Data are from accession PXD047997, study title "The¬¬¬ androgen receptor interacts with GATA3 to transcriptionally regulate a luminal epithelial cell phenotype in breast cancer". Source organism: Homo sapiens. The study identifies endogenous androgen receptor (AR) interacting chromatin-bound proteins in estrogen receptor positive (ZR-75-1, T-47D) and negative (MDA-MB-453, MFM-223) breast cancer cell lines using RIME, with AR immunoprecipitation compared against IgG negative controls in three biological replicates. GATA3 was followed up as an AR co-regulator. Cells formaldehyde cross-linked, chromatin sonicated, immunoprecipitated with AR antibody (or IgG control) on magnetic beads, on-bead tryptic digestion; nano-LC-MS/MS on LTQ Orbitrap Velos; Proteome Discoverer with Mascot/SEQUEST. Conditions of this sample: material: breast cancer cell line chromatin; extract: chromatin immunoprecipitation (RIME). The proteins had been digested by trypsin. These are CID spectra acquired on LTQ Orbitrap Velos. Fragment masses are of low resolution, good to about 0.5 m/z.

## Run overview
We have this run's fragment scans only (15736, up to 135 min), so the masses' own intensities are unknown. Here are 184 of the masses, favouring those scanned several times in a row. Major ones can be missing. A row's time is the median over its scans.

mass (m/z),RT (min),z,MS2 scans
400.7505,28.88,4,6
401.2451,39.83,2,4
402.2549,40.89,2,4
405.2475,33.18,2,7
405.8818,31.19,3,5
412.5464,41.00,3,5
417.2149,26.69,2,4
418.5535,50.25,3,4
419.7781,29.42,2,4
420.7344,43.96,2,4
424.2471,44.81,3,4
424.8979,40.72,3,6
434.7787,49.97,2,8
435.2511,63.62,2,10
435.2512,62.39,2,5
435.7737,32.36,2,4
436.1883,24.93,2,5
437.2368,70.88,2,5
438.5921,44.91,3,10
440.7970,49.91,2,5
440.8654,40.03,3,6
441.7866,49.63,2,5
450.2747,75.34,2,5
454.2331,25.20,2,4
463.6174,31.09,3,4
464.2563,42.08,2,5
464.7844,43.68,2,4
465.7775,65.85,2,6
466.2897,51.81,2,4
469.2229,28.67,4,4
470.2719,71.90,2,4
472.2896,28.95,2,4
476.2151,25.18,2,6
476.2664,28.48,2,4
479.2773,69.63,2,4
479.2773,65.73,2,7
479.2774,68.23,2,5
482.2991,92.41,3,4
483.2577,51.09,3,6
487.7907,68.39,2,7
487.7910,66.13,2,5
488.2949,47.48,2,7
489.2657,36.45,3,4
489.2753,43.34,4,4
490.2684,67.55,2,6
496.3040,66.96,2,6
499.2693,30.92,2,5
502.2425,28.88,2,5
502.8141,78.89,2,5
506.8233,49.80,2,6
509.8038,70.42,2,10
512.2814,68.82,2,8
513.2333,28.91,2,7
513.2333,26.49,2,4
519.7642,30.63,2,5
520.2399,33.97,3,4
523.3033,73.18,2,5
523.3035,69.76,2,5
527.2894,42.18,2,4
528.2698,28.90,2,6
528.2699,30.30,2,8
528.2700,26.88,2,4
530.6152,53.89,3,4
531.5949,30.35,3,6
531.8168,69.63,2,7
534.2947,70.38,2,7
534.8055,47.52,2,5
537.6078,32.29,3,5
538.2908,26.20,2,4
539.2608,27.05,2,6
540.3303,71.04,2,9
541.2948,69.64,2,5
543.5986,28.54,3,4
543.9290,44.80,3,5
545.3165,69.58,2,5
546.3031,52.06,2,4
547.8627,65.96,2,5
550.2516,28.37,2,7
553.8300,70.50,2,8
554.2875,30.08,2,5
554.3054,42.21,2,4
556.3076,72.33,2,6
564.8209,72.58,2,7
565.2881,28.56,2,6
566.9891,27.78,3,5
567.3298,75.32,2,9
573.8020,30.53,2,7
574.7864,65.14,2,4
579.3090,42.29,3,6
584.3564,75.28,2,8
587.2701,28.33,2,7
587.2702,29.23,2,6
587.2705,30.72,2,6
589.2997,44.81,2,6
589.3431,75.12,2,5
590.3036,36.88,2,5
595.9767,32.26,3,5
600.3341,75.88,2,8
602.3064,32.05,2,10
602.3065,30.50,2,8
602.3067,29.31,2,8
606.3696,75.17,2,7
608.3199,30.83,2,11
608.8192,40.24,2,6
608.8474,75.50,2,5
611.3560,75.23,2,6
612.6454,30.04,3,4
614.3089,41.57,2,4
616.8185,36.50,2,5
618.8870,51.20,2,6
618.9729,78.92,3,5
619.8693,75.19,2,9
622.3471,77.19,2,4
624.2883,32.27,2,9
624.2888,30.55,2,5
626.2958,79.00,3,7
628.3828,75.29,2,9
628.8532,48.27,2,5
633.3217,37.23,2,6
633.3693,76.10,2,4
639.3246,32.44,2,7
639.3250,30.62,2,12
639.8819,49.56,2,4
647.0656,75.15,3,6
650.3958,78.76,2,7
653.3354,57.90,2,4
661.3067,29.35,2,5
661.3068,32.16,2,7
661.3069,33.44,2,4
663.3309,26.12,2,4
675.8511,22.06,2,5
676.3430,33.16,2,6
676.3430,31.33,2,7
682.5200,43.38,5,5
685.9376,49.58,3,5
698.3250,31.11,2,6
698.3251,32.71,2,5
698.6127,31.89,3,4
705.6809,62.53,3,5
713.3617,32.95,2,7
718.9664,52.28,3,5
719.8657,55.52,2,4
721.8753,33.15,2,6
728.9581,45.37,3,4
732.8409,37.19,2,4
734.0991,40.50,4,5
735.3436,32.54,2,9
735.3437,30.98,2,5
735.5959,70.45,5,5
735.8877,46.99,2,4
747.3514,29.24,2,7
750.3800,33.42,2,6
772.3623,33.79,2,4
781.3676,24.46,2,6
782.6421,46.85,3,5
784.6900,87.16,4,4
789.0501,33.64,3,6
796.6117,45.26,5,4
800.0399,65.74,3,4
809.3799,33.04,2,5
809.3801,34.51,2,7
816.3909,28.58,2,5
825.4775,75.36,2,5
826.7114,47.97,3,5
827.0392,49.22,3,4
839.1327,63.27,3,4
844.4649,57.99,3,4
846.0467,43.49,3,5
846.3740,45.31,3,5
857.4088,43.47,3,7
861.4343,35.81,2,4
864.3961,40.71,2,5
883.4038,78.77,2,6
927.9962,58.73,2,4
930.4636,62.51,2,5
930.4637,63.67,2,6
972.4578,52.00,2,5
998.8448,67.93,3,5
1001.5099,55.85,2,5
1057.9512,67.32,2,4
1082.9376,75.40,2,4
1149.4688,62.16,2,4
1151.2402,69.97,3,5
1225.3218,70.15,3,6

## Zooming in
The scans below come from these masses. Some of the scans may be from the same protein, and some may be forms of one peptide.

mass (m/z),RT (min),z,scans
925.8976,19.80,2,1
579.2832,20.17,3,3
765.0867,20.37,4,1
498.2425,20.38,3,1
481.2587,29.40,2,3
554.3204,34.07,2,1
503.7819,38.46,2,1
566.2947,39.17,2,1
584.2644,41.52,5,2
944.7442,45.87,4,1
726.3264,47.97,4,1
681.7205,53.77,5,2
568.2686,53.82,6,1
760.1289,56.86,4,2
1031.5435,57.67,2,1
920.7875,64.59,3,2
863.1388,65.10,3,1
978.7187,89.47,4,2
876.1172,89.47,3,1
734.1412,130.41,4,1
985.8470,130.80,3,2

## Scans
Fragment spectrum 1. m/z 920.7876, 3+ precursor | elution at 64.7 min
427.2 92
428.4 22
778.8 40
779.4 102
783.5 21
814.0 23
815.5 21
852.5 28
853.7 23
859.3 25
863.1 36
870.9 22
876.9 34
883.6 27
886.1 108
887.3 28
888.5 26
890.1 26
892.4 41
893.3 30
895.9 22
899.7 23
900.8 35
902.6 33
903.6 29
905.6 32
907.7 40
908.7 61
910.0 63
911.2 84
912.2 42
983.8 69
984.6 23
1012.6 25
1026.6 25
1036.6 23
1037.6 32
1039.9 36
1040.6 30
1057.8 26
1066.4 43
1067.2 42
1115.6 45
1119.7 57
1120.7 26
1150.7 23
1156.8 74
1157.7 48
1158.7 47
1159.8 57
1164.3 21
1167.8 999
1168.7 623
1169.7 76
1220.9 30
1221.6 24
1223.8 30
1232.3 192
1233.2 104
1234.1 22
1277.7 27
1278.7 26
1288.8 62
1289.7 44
Identified fragments: y21^2+ = 1167.8, y22^2+ = 1232.3, b4 = 427.2, y23^2+ = 1288.8, y9 = 1036.6, b4 isotope = 428.4
Call: SPIEPSALEPAYYQGVYSRPVLNTS plus a sodium ion in place of a proton (+21.982 Da), site not determined 90%
Source protein: Hepatocyte nuclear factor 3-alpha (FOXA1, P55317)

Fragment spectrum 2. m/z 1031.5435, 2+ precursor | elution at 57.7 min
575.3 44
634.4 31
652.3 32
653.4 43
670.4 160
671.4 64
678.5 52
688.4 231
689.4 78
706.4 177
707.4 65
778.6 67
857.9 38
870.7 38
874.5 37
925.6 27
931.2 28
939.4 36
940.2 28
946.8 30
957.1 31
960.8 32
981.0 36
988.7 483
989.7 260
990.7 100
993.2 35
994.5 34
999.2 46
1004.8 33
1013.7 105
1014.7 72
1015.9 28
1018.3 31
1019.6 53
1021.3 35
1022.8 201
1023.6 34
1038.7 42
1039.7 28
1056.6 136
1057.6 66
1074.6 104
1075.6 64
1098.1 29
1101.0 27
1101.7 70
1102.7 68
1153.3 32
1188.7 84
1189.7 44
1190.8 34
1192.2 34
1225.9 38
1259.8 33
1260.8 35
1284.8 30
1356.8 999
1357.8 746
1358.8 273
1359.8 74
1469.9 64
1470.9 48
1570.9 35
Identified fragments: y14 = 1356.8, y14 isotope = 1357.8, y10 = 988.7, y10 isotope = 989.7, b7-18 = 688.4, prec-18^2+ = 1022.8, b7 = 706.4, b11-18 = 1056.6, b11 = 1074.6, y12 = 1188.7, y11 = 1101.7, b11-18 isotope = 1057.6, b7 isotope = 707.4, y15 = 1469.9, b11 isotope = 1075.6, a7 = 678.5, y15 isotope = 1470.9, y12 isotope = 1189.7, b6-18 = 575.3, y16 = 1570.9, y13 = 1259.8, y6 = 634.4, b13 = 1284.8
Call: SPYGSTLPASLPLGSASVTTR 99%
Source protein: Hepatocyte nuclear factor 3-alpha (FOXA1, P55317)

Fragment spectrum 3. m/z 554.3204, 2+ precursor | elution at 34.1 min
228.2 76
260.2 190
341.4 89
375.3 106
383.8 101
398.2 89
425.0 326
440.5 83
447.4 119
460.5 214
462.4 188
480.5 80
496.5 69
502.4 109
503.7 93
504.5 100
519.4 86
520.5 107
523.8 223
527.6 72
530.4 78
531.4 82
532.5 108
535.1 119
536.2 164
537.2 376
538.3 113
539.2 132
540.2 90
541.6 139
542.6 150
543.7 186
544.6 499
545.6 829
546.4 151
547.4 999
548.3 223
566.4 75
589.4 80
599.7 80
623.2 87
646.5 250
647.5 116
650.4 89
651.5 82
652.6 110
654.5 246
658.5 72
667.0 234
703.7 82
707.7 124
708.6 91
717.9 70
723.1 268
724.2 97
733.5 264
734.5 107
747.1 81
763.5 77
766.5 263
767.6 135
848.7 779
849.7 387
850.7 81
Identified fragments: prec-18^2+ = 545.6, y7 = 848.7, y7 isotope = 849.7, y7^2+ or b7^2+ = 425.0, b2 or y2 = 260.2, b5-18 = 589.4
Call: MQPLHIQIK 60%; something else 40%
Source protein: Zinc finger transcription factor Trps1 (TRPS1, Q9UHF7), if the peptide is right

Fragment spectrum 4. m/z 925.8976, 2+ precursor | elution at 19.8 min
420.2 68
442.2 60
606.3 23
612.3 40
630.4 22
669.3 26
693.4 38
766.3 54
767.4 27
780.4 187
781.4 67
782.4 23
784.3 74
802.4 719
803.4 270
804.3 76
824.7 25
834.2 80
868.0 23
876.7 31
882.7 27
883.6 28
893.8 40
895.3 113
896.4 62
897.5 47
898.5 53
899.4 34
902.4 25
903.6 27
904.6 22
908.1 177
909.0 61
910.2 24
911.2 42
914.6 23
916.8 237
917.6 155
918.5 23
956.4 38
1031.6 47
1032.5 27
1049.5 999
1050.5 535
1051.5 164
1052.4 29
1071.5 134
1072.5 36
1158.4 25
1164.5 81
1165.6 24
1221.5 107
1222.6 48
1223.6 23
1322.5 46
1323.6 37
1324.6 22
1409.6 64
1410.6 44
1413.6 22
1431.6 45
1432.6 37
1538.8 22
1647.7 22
Identified fragments: y11 = 1049.5, b8 = 802.4, y11 isotope = 1050.5, b8 isotope = 803.4, prec-18^2+ = 916.8, y8 = 780.4, b11 = 1071.5, y9 = 895.3, y13 = 1221.5, y12 = 1164.5, y17^2+ = 834.2, b8-18 = 784.3, y4 = 420.2, y8 isotope = 781.4, y15 = 1409.6, y9 isotope = 896.4, b4 = 442.2, y13 isotope = 1222.6, y11-18 = 1031.6, y14 = 1322.5, b15 = 1431.6, y15 isotope = 1410.6, b6-18 = 612.3, b10 = 956.4, y7 = 693.4, b15 isotope = 1432.6, y14 isotope = 1323.6, b11 isotope = 1072.5, b9 = 899.4, b7-18 = 669.3, b12 = 1158.4, y12 isotope = 1165.6, y6 = 606.3, b6 = 630.4, b15-18 = 1413.6, b17 = 1647.7, y16 = 1538.8
Call: SPQESTGDPGN[Deamidated]SSSVSEGK 98%
Source protein: Zinc finger transcription factor Trps1 (TRPS1, Q9UHF7)

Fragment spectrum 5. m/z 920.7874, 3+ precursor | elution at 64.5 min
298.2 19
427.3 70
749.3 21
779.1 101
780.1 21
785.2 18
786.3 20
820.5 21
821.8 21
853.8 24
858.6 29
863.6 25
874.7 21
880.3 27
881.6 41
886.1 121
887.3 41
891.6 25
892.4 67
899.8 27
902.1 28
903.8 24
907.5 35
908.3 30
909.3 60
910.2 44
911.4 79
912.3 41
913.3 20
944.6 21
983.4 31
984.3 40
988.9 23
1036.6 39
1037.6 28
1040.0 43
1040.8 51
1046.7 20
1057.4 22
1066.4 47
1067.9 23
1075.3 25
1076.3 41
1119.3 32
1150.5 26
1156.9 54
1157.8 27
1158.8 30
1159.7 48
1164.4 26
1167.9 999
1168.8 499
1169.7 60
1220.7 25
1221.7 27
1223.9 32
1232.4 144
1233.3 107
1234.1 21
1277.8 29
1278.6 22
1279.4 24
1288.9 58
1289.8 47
The same precursor as scan 1 and at about the same time. Shared peaks include scan 1's b4, y9, y21^2+ and y22^2+.
Identified fragments: y21^2+ = 1167.9, y22^2+ = 1232.4, b4 = 427.3, y18^2+ = 1040.0, y9 = 1036.6, y20^2+ = 1119.3, y17^2+ = 983.4, y9 isotope = 1037.6, b22^2+ = 1220.7, y7 = 786.3, b3 = 298.2
Call: SPIEPSALEPAYYQGVYSRPVLNTS + a sodium ion in place of a proton (+21.982 Da) (site open) 90%
Source protein: Hepatocyte nuclear factor 3-alpha (FOXA1, P55317)

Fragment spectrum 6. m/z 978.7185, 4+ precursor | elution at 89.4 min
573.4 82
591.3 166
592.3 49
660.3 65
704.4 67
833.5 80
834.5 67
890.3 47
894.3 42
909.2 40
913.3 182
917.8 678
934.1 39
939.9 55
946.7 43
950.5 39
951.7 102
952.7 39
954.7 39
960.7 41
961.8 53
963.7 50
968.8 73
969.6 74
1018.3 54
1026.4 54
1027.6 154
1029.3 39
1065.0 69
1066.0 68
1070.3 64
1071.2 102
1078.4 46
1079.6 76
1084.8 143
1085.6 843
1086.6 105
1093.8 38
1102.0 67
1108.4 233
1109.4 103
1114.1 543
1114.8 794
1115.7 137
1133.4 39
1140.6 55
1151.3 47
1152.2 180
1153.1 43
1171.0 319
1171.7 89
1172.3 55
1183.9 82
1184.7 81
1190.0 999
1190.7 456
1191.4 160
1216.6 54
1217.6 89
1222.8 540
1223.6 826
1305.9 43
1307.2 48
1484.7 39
Identified fragments: y29^3+ = 1114.1, y21^2+ = 1222.8, y31^3+ = 1171.0, y5 = 591.3, y24^3+ = 951.7, b12-18 or y10-18 = 1171.7, b6 or y5-18 = 573.4, y7 = 833.5, y6 = 704.4, y5 isotope = 592.3, y8 = 946.7, b24^2+ = 1305.9
Call: VFVGGLSPDTSEEQIKEYFGAFGEIENIELPMDTK and a sodium ion in place of a proton (+21.982 Da), position not fixed by the fragments 40%; something else 60%
Source protein: Heterogeneous nuclear ribonucleoprotein D-like (HNRNPDL, O14979), if the peptide is right

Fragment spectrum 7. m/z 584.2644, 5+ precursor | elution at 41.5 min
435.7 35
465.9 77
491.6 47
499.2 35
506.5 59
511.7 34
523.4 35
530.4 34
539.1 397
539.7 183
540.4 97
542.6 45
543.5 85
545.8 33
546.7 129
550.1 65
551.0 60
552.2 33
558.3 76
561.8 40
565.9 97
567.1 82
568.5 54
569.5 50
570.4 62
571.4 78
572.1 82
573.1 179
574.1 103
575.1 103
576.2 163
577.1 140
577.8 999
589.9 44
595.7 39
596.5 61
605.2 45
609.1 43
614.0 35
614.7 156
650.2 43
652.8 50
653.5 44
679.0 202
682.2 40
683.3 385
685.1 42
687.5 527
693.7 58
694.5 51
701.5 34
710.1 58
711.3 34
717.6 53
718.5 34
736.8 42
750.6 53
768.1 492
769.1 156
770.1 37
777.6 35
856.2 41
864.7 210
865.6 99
Identified fragments: b15^2+ = 864.7
Call: GDPHYSFNHPFSINNLM[Oxidation]SSSEQQHK 90%
Source protein: Hepatocyte nuclear factor 3-alpha (FOXA1, P55317)

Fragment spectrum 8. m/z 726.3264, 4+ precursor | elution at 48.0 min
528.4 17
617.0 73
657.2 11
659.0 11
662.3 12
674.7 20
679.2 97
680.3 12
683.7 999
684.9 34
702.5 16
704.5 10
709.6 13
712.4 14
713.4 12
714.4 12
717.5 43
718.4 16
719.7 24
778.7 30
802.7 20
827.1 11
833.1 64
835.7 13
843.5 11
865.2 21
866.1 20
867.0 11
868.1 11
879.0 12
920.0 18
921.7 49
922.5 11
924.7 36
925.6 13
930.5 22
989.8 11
Identified fragments: b16^2+ = 921.7, y16^2+ = 924.7, y8 = 930.5, b15^2+ = 865.2
Call: GDPHYSFNHPFSINN[Deamidated]LMSSSEQQHK 20%; GDPHYSFNHPFSIN[Deamidated]NLMSSSEQQHK 15%; something else 65%
The site of the modification is ambiguous.
Source protein: Hepatocyte nuclear factor 3-alpha (FOXA1, P55317), if the peptide is right

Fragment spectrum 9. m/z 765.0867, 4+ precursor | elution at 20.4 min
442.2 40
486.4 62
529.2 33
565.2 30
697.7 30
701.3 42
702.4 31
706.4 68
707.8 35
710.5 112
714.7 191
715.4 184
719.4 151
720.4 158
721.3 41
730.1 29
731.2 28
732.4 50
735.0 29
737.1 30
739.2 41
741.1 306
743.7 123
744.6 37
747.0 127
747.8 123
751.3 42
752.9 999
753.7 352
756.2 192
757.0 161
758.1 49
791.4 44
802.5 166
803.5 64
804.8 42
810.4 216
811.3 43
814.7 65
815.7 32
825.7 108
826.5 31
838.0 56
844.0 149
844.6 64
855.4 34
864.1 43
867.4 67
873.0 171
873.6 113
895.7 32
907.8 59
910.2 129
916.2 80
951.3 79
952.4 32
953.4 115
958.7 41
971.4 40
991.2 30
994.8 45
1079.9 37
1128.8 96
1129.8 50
Identified fragments: y22^3+ = 752.9, y26^3+ = 873.0, b8 or b25^3+ = 802.5, y21^3+ or y22-98^3+ = 720.4, y6 = 710.5, y22^2+ = 1128.8, y4 = 486.4, y16^2+ = 864.1, b4 = 442.2, b5 = 529.2
Call: SPQESTGDPGNSSSVSEGKGSSERGS[Phospho]PIEK 75%; SPQESTGDPGNSSSVSEGKGSS[Phospho]ERGSPIEK 10%; SPQESTGDPGNSSSVSEGKGS[Phospho]SERGSPIEK 10%
The site of the modification is ambiguous.
Source protein: Zinc finger transcription factor Trps1 (TRPS1, Q9UHF7)

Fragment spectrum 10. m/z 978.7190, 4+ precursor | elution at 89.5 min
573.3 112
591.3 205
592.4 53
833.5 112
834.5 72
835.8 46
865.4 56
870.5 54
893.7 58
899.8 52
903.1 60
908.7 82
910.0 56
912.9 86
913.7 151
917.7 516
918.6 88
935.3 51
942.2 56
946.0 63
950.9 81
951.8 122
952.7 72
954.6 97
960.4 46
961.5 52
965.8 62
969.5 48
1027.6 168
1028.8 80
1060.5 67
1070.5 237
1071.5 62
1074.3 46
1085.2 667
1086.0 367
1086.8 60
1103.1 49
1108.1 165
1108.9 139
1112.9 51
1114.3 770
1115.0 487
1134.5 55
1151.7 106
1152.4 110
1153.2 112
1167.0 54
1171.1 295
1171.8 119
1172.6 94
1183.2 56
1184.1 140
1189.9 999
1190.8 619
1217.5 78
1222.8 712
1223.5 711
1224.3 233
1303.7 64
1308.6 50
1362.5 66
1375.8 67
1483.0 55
Identified fragments: no assignments
Call: unidentified

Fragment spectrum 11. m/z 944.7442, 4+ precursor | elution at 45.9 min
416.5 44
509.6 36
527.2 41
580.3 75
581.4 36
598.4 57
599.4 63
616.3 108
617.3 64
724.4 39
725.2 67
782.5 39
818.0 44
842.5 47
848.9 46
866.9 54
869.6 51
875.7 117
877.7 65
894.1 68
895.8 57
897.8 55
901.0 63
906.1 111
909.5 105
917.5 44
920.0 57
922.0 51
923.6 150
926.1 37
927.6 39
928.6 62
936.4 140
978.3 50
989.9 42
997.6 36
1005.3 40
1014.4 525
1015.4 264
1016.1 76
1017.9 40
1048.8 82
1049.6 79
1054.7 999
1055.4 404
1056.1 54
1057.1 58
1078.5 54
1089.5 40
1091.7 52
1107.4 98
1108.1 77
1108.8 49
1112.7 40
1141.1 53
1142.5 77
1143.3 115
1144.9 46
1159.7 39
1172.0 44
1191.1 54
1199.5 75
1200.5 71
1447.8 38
Identified fragments: y19^2+ = 1014.4, b10 = 923.6, b20^2+ = 875.7, b7 = 616.3, y21^2+ = 1107.4, b7-18 = 598.4, y10 = 1159.7
Call: TPASSTAPPISSGPGALASVPASHPAHGLAPHESQLHLK 90%
Source protein: Hepatocyte nuclear factor 3-alpha (FOXA1, P55317)

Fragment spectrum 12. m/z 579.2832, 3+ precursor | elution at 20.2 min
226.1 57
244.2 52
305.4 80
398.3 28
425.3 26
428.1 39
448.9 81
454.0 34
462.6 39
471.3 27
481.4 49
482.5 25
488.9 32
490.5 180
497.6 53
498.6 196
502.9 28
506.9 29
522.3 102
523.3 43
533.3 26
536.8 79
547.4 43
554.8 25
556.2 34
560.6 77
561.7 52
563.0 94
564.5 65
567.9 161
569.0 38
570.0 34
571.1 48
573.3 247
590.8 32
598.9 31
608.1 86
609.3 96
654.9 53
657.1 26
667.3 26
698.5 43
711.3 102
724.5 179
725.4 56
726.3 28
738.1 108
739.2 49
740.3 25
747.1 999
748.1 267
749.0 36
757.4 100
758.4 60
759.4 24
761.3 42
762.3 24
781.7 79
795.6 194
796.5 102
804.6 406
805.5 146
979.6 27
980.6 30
Identified fragments: y15^2+ = 747.1, y16^2+ = 804.6, prec-18^3+ = 573.3, y15^3+ or b11-17^2+ = 498.6, y7 or y16-18^2+ = 795.6, y9^2+ = 490.5, y6 = 724.5, y15-18^2+ = 738.1, y4 = 522.3, b8 = 757.4, y5 = 609.3, b13^2+ = 608.1, b8 isotope = 758.4, y6 isotope = 725.4, y13^2+ = 654.9, b2 = 244.2, y4 isotope = 523.3, y14^2+ = 698.5, y10^2+ = 547.4, b6 = 556.2, b11^2+ = 506.9, y9 = 979.6, b10^2+ = 471.3, y3 = 425.3
Call: KDPSGASNPSADSPLHR 99%
Source protein: Hepatocyte nuclear factor 3-alpha (FOXA1, P55317)

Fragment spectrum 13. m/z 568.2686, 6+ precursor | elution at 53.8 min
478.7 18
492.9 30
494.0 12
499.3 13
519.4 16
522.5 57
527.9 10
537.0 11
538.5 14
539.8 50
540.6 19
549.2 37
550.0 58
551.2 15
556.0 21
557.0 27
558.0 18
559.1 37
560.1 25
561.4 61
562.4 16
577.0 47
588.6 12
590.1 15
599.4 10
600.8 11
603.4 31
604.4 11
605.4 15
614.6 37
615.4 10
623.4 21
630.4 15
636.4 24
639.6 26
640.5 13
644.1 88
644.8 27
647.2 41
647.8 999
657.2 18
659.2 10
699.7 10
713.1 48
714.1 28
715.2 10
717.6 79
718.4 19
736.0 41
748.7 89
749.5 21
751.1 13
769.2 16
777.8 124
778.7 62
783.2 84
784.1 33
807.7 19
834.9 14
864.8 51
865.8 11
Identified fragments: y13^2+ = 783.2
Call: GDPHYSFNHPFSINNLMSSSEQQHKLDFK 90%
Source protein: Hepatocyte nuclear factor 3-alpha (FOXA1, P55317)

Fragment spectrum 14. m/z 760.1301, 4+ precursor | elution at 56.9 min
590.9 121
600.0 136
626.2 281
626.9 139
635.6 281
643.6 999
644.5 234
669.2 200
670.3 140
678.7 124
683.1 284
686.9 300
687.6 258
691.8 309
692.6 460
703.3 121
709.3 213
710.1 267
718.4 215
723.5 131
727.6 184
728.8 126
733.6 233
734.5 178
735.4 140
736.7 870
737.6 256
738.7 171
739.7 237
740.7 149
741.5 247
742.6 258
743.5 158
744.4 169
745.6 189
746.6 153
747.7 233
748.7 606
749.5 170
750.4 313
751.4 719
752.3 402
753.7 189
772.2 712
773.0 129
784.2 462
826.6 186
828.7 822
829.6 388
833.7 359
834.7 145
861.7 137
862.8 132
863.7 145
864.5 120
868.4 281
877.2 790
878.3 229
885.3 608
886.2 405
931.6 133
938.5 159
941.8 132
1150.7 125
Identified fragments: y11^2+ = 643.6, y15^2+ = 828.7, b17^2+ = 877.2, y14^2+ = 772.2, y16^2+ = 885.3, b14^2+ = 748.7, b15^2+ = 784.2, b16^2+ = 833.7, b13^2+ = 691.8, y12^2+ = 686.9, y17^2+ = 941.8, y21^2+ = 1150.7
Call: SHPSESLDTDSLLIAVSSQHTVNTELEK 90%
Source protein: Histone-lysine N-methyltransferase 2C (KMT2C, Q8NEZ4)

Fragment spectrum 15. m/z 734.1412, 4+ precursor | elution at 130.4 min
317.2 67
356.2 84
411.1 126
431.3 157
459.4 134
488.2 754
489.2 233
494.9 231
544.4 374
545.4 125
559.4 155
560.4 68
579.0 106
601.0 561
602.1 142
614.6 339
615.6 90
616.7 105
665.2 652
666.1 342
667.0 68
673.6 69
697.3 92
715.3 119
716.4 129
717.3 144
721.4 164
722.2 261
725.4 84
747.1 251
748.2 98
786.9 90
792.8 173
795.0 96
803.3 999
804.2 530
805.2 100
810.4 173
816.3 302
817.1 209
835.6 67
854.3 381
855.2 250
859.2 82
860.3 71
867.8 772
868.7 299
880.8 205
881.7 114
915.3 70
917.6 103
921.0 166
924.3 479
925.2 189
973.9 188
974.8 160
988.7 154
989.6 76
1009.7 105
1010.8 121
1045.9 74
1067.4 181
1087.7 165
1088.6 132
Identified fragments: b16^2+ or y15^2+ = 803.3, y16^2+ = 867.8, y5 = 488.2, b14^2+ or y13^2+ = 665.2, b13^2+ = 601.0, y17^2+ = 924.3, b17^2+ = 854.3, b12^2+ = 544.4, y12^2+ = 614.6, b15^2+ = 747.1, y5 isotope = 489.2, y18^2+ = 973.9, b21^2+ = 1067.4, b12 = 1087.7, y14^2+ = 721.4, y4 = 431.3, y6 = 559.4, b11 = 988.7, b12 isotope = 1088.6, b20^2+ = 1010.8, b8 = 715.3, y11^2+ = 579.0, b10 = 917.6, b8-18 = 697.3, b5 = 356.2, b11 isotope = 989.6, y6 isotope = 560.4, y3 = 317.2
Call: VGAGAPVYMAAVLEYLTAEILELAGNAAR 99%
Source protein: Histone H2A type 2-A (H2AC18, Q6FI13) (or a close relative)

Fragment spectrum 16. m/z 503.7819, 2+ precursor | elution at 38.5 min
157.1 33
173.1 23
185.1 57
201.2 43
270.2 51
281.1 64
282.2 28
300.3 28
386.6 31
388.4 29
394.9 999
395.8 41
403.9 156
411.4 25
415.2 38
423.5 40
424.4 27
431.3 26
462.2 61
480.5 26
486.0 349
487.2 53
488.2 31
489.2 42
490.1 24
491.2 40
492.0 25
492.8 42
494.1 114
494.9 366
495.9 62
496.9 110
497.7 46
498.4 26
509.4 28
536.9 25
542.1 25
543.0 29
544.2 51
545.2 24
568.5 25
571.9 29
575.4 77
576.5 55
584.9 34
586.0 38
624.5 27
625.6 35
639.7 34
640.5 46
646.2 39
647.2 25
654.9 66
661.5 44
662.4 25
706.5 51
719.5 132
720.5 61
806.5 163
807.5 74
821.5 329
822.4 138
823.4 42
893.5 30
Identified fragments: y7-18^2+ = 394.9, prec-18^2+ = 494.9, y7 = 806.5, y7^2+ = 403.9, y6 = 719.5, y7 isotope = 807.5, y6 isotope = 720.5, b3-18 = 270.2, b2 = 201.2, y4-18 = 491.2, y8 = 893.5, y4 = 509.4, b5 = 498.4, a2 = 173.1
Call: ISSPLFNTK 60%; something else 40%
Source protein: UDP-N-acetylglucosamine--peptide N-acetylglucosaminyltransferase 110 kDa subunit (OGT, O15294), if the peptide is right

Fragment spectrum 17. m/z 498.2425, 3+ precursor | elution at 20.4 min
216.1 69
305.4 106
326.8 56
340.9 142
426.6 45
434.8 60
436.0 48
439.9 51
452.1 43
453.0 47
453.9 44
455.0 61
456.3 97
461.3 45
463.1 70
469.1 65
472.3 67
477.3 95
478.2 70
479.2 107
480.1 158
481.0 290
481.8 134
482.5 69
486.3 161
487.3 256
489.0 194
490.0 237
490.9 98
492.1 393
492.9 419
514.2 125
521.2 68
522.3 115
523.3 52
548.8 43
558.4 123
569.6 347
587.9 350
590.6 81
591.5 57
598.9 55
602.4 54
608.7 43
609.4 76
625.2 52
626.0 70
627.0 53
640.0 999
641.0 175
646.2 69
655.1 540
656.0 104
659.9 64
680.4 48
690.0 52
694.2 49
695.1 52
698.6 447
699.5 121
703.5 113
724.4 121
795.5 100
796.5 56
Against scan 12, the neutral mass is about 243.12 Da lighter. Shared peaks include that scan's y4, y5, y6, y13^2+ and y14^2+. Moved by the same mass: that scan's b8 to 514.2 (b6 here).
Identified fragments: y13^2+ = 655.1, y14^2+ = 698.6, prec-18^3+ = 492.1, b11^2+ or a6 = 486.3, b8-18^2+ = 340.9, b6 = 514.2, y6 = 724.4, y4 = 522.3, y5^2+ = 305.4, y7 = 795.5, b11-18^2+ = 477.3, y5 = 609.4, b14^2+ = 659.9, y7 isotope = 796.5, y4 isotope = 523.3
Call: PSGASNPSADSPLHR 99%
Source protein: Hepatocyte nuclear factor 3-alpha (FOXA1, P55317)

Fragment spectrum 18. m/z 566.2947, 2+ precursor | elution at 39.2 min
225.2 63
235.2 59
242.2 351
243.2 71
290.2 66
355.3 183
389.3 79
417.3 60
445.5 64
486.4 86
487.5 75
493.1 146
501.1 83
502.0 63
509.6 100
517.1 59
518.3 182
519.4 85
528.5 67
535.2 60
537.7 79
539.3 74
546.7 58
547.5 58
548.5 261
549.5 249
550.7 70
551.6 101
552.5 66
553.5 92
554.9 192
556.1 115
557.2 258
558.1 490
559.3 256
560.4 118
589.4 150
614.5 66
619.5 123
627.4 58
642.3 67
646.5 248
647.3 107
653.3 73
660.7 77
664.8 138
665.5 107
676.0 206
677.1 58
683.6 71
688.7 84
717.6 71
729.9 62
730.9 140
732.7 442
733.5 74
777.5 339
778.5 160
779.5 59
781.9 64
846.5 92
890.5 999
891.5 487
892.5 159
Identified fragments: y7 = 890.5, y7 isotope = 891.5, b2 = 242.2, y6 = 777.5, y5 = 646.5, b3 = 355.3, y4 = 518.3, y6 isotope = 778.5, y5 isotope = 647.3, b4 = 486.4, y4 isotope = 519.4, y3 = 389.3, b5 = 614.5, y2 = 290.2, b2-17 = 225.2
Call: IQLMQEVDR 99%
Source protein: Histone-lysine N-methyltransferase 2C (KMT2C, Q8NEZ4)

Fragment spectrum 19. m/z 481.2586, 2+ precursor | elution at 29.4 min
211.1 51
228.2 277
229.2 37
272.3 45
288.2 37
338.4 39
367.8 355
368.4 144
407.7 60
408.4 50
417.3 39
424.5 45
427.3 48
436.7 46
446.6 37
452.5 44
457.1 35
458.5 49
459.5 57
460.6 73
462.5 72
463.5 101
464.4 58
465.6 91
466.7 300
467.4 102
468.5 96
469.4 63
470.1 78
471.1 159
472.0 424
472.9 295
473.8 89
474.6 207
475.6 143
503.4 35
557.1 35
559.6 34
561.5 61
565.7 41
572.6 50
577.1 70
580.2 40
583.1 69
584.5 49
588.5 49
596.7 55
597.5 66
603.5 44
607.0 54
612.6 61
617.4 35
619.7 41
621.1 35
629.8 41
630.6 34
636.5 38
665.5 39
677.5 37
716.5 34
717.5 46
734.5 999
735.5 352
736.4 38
Identified fragments: y6 = 734.5, prec-18^2+ = 472.0, y6^2+ = 367.8, y6 isotope = 735.5, b2 = 228.2, b2-17 = 211.1, y6-18 = 716.5
Call: INPGLEYR 98%
Source protein: Histone-lysine N-methyltransferase 2C (KMT2C, Q8NEZ4)

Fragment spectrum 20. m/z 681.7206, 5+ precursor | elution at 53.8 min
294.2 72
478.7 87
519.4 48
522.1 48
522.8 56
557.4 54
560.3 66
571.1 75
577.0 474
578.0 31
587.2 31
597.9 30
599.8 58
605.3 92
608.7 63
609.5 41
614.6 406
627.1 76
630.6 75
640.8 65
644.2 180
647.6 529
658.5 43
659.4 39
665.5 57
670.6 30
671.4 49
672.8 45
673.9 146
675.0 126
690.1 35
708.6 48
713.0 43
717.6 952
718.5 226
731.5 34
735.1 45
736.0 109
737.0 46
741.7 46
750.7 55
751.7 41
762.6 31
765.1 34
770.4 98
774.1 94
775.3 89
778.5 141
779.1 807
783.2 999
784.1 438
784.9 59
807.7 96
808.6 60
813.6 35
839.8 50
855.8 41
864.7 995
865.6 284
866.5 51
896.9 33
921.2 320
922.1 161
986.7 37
Identified fragments: y13^2+ = 783.2, b15^2+ = 864.7, y12^2+ = 717.6, b10^2+ or b15^3+ = 577.0, b16^3+ = 614.6, b16^2+ = 921.2, y17^3+ or y11^2+ = 673.9, y6-17 = 770.4, b14^2+ = 807.7, y2 = 294.2
Call: GDPHYSFNHPFSINNLMSSSEQQHKLDFK 90%
Source protein: Hepatocyte nuclear factor 3-alpha (FOXA1, P55317)

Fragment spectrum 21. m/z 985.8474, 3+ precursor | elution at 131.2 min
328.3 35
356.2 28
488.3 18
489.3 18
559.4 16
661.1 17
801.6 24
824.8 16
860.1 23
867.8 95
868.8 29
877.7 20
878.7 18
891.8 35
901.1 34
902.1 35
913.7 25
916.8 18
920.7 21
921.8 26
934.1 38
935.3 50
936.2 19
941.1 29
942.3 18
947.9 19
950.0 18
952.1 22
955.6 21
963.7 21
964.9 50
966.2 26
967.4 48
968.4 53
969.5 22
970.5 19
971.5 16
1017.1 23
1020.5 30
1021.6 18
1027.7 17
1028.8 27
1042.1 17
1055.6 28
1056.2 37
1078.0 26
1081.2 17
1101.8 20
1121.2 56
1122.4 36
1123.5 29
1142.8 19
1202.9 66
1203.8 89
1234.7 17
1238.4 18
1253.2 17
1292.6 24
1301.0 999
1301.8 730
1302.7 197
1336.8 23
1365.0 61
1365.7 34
Identified fragments: y24^2+ = 1301.0, y22^2+ = 1202.9, y26^2+ = 1365.0, y21^2+ = 1121.2, y17^2+ = 935.3, b5 = 356.2, y20^2+ = 1055.6, b21^2+ = 1078.0, y8 = 801.6
Call: VGAGAPVYMAAVLEYLTAEILELAGNAAR + a sodium ion in place of a proton (+21.982 Da) (site open) 40%; something else 60%
Source protein: Histone H2A type 2-A (H2AC18, Q6FI13) (or a close relative), if the peptide is right

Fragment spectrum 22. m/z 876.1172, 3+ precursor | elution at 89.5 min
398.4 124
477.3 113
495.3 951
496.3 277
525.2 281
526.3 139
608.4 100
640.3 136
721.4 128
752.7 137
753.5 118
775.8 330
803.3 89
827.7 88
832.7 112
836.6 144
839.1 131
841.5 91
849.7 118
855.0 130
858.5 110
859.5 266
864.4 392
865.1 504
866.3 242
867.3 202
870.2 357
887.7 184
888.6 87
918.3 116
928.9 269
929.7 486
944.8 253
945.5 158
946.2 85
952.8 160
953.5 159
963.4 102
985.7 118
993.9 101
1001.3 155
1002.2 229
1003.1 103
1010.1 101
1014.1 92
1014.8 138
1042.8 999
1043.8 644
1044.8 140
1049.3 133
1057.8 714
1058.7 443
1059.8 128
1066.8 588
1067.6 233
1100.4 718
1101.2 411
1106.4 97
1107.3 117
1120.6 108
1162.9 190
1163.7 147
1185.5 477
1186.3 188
Identified fragments: y20^2+ = 1042.8, y5 = 495.3, y21^2+ = 1100.4, b20-18^2+ = 1057.8, b20^2+ = 1066.8, y23^2+ = 1185.5, prec-18^3+ = 870.2, b5-18 = 525.2, y5 isotope = 496.3, y17^2+ = 928.9, b18^2+ = 953.5, y8 = 836.6, b7-17 = 640.3, y7 = 721.4, y4 = 398.4, y18^2+ = 985.7, y5-18 = 477.3, y11 = 1120.6, b19^2+ = 1010.1, y6 = 608.4, y19^2+ = 1014.1
Call: QEGLDGGLPEEVLFGNLDLLPPPGK + a sodium ion in place of a proton (+21.982 Da) (site open) 90%
Source protein: Cell cycle and apoptosis regulator protein 2 (CCAR2, Q8N163)

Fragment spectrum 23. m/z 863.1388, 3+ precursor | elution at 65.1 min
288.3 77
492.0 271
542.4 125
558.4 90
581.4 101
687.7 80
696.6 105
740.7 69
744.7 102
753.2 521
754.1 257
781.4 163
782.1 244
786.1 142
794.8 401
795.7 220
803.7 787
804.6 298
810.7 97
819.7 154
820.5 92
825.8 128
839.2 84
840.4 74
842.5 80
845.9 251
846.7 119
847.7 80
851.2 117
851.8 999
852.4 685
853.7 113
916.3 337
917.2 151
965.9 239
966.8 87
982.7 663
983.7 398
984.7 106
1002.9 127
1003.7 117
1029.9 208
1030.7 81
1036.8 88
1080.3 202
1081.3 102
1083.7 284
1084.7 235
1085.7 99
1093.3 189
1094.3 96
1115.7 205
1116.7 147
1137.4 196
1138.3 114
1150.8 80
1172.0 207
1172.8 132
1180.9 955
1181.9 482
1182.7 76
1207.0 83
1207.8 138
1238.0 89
Identified fragments: y15^2+ = 851.8, b11 = 1180.9, y14^2+ = 803.7, b9 = 982.7, y13^2+ = 753.2, b11 isotope = 1181.9, y14-18^2+ = 794.8, b9 isotope = 983.7, b10 = 1083.7, b9^2+ = 492.0, b10 isotope = 1084.7, b15^2+ = 819.7, b10^2+ = 542.4, b15-18^2+ = 810.7, b5 = 558.4, y10 = 1238.0
Call: VDVPFIGR[Deamidated]PTPAVTWHKDNVPLK 25%; something else 75%
Source protein: Titin (TTN, Q8WZ42), if the peptide is right

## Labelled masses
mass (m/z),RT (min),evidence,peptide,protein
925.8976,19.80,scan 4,SPQESTGDPGN[Deamidated]SSSVSEGK,TRPS1
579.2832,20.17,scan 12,KDPSGASNPSADSPLHR,FOXA1
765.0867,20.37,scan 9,SPQESTGDPGNSSSVSEGKGSSERGS[Phospho]PIEK (site uncertain),TRPS1
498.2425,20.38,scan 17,PSGASNPSADSPLHR,FOXA1
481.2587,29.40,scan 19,INPGLEYR,KMT2C
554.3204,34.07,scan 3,MQPLHIQIK (uncertain),"TRPS1, if the peptide is right"
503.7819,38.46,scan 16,ISSPLFNTK (uncertain),"OGT, if the peptide is right"
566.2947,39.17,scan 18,IQLMQEVDR,KMT2C
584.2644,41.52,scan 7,GDPHYSFNHPFSINNLM[Oxidation]SSSEQQHK,FOXA1
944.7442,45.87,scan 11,TPASSTAPPISSGPGALASVPASHPAHGLAPHESQLHLK,FOXA1
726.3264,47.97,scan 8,GDPHYSFNHPFSINN[Deamidated]LMSSSEQQHK (only a guess),"FOXA1, if the peptide is right"
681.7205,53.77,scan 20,GDPHYSFNHPFSINNLMSSSEQQHKLDFK,FOXA1
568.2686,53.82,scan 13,GDPHYSFNHPFSINNLMSSSEQQHKLDFK,FOXA1
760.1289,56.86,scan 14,SHPSESLDTDSLLIAVSSQHTVNTELEK,KMT2C
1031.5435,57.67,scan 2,SPYGSTLPASLPLGSASVTTR,FOXA1
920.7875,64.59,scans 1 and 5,"SPIEPSALEPAYYQGVYSRPVLNTS, carrying a sodium ion in place of a proton (+21.982 Da) at an undetermined site",FOXA1
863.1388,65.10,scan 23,VDVPFIGR[Deamidated]PTPAVTWHKDNVPLK (only a guess),"TTN, if the peptide is right"
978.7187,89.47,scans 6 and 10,VFVGGLSPDTSEEQIKEYFGAFGEIENIELPMDTK with a sodium ion in place of a proton (+21.982 Da) (unlocalised) (only a guess),"HNRNPDL, if the peptide is right"
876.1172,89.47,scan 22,"QEGLDGGLPEEVLFGNLDLLPPPGK, carrying a sodium ion in place of a proton (+21.982 Da) at an undetermined site",CCAR2
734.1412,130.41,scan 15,VGAGAPVYMAAVLEYLTAEILELAGNAAR,H2AC18 (or a close relative)
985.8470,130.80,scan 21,"VGAGAPVYMAAVLEYLTAEILELAGNAAR and a sodium ion in place of a proton (+21.982 Da), position not fixed by the fragments (only a guess)","H2AC18 (or a close relative), if the peptide is right"

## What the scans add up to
- Scans 1, 2, 5, 7, 11, 12, 13, 17 and 20: 7 peptides of Hepatocyte nuclear factor 3-alpha (FOXA1, P55317). These scans cover residues 295-311, 351-418 and 427-472 of its 472 residues. Scan 8 may belong here too.
- Scans 4 and 9: 2 peptides of Zinc finger transcription factor Trps1 (TRPS1, Q9UHF7). These scans cover residues 1041-1070 of its 1281 residues. Scan 3 may belong here too.
- Scans 14, 18 and 19: 3 peptides of Histone-lysine N-methyltransferase 2C (KMT2C, Q8NEZ4). These scans cover residues 590-617, 3413-3421 and 4132-4139 of its 4911 residues.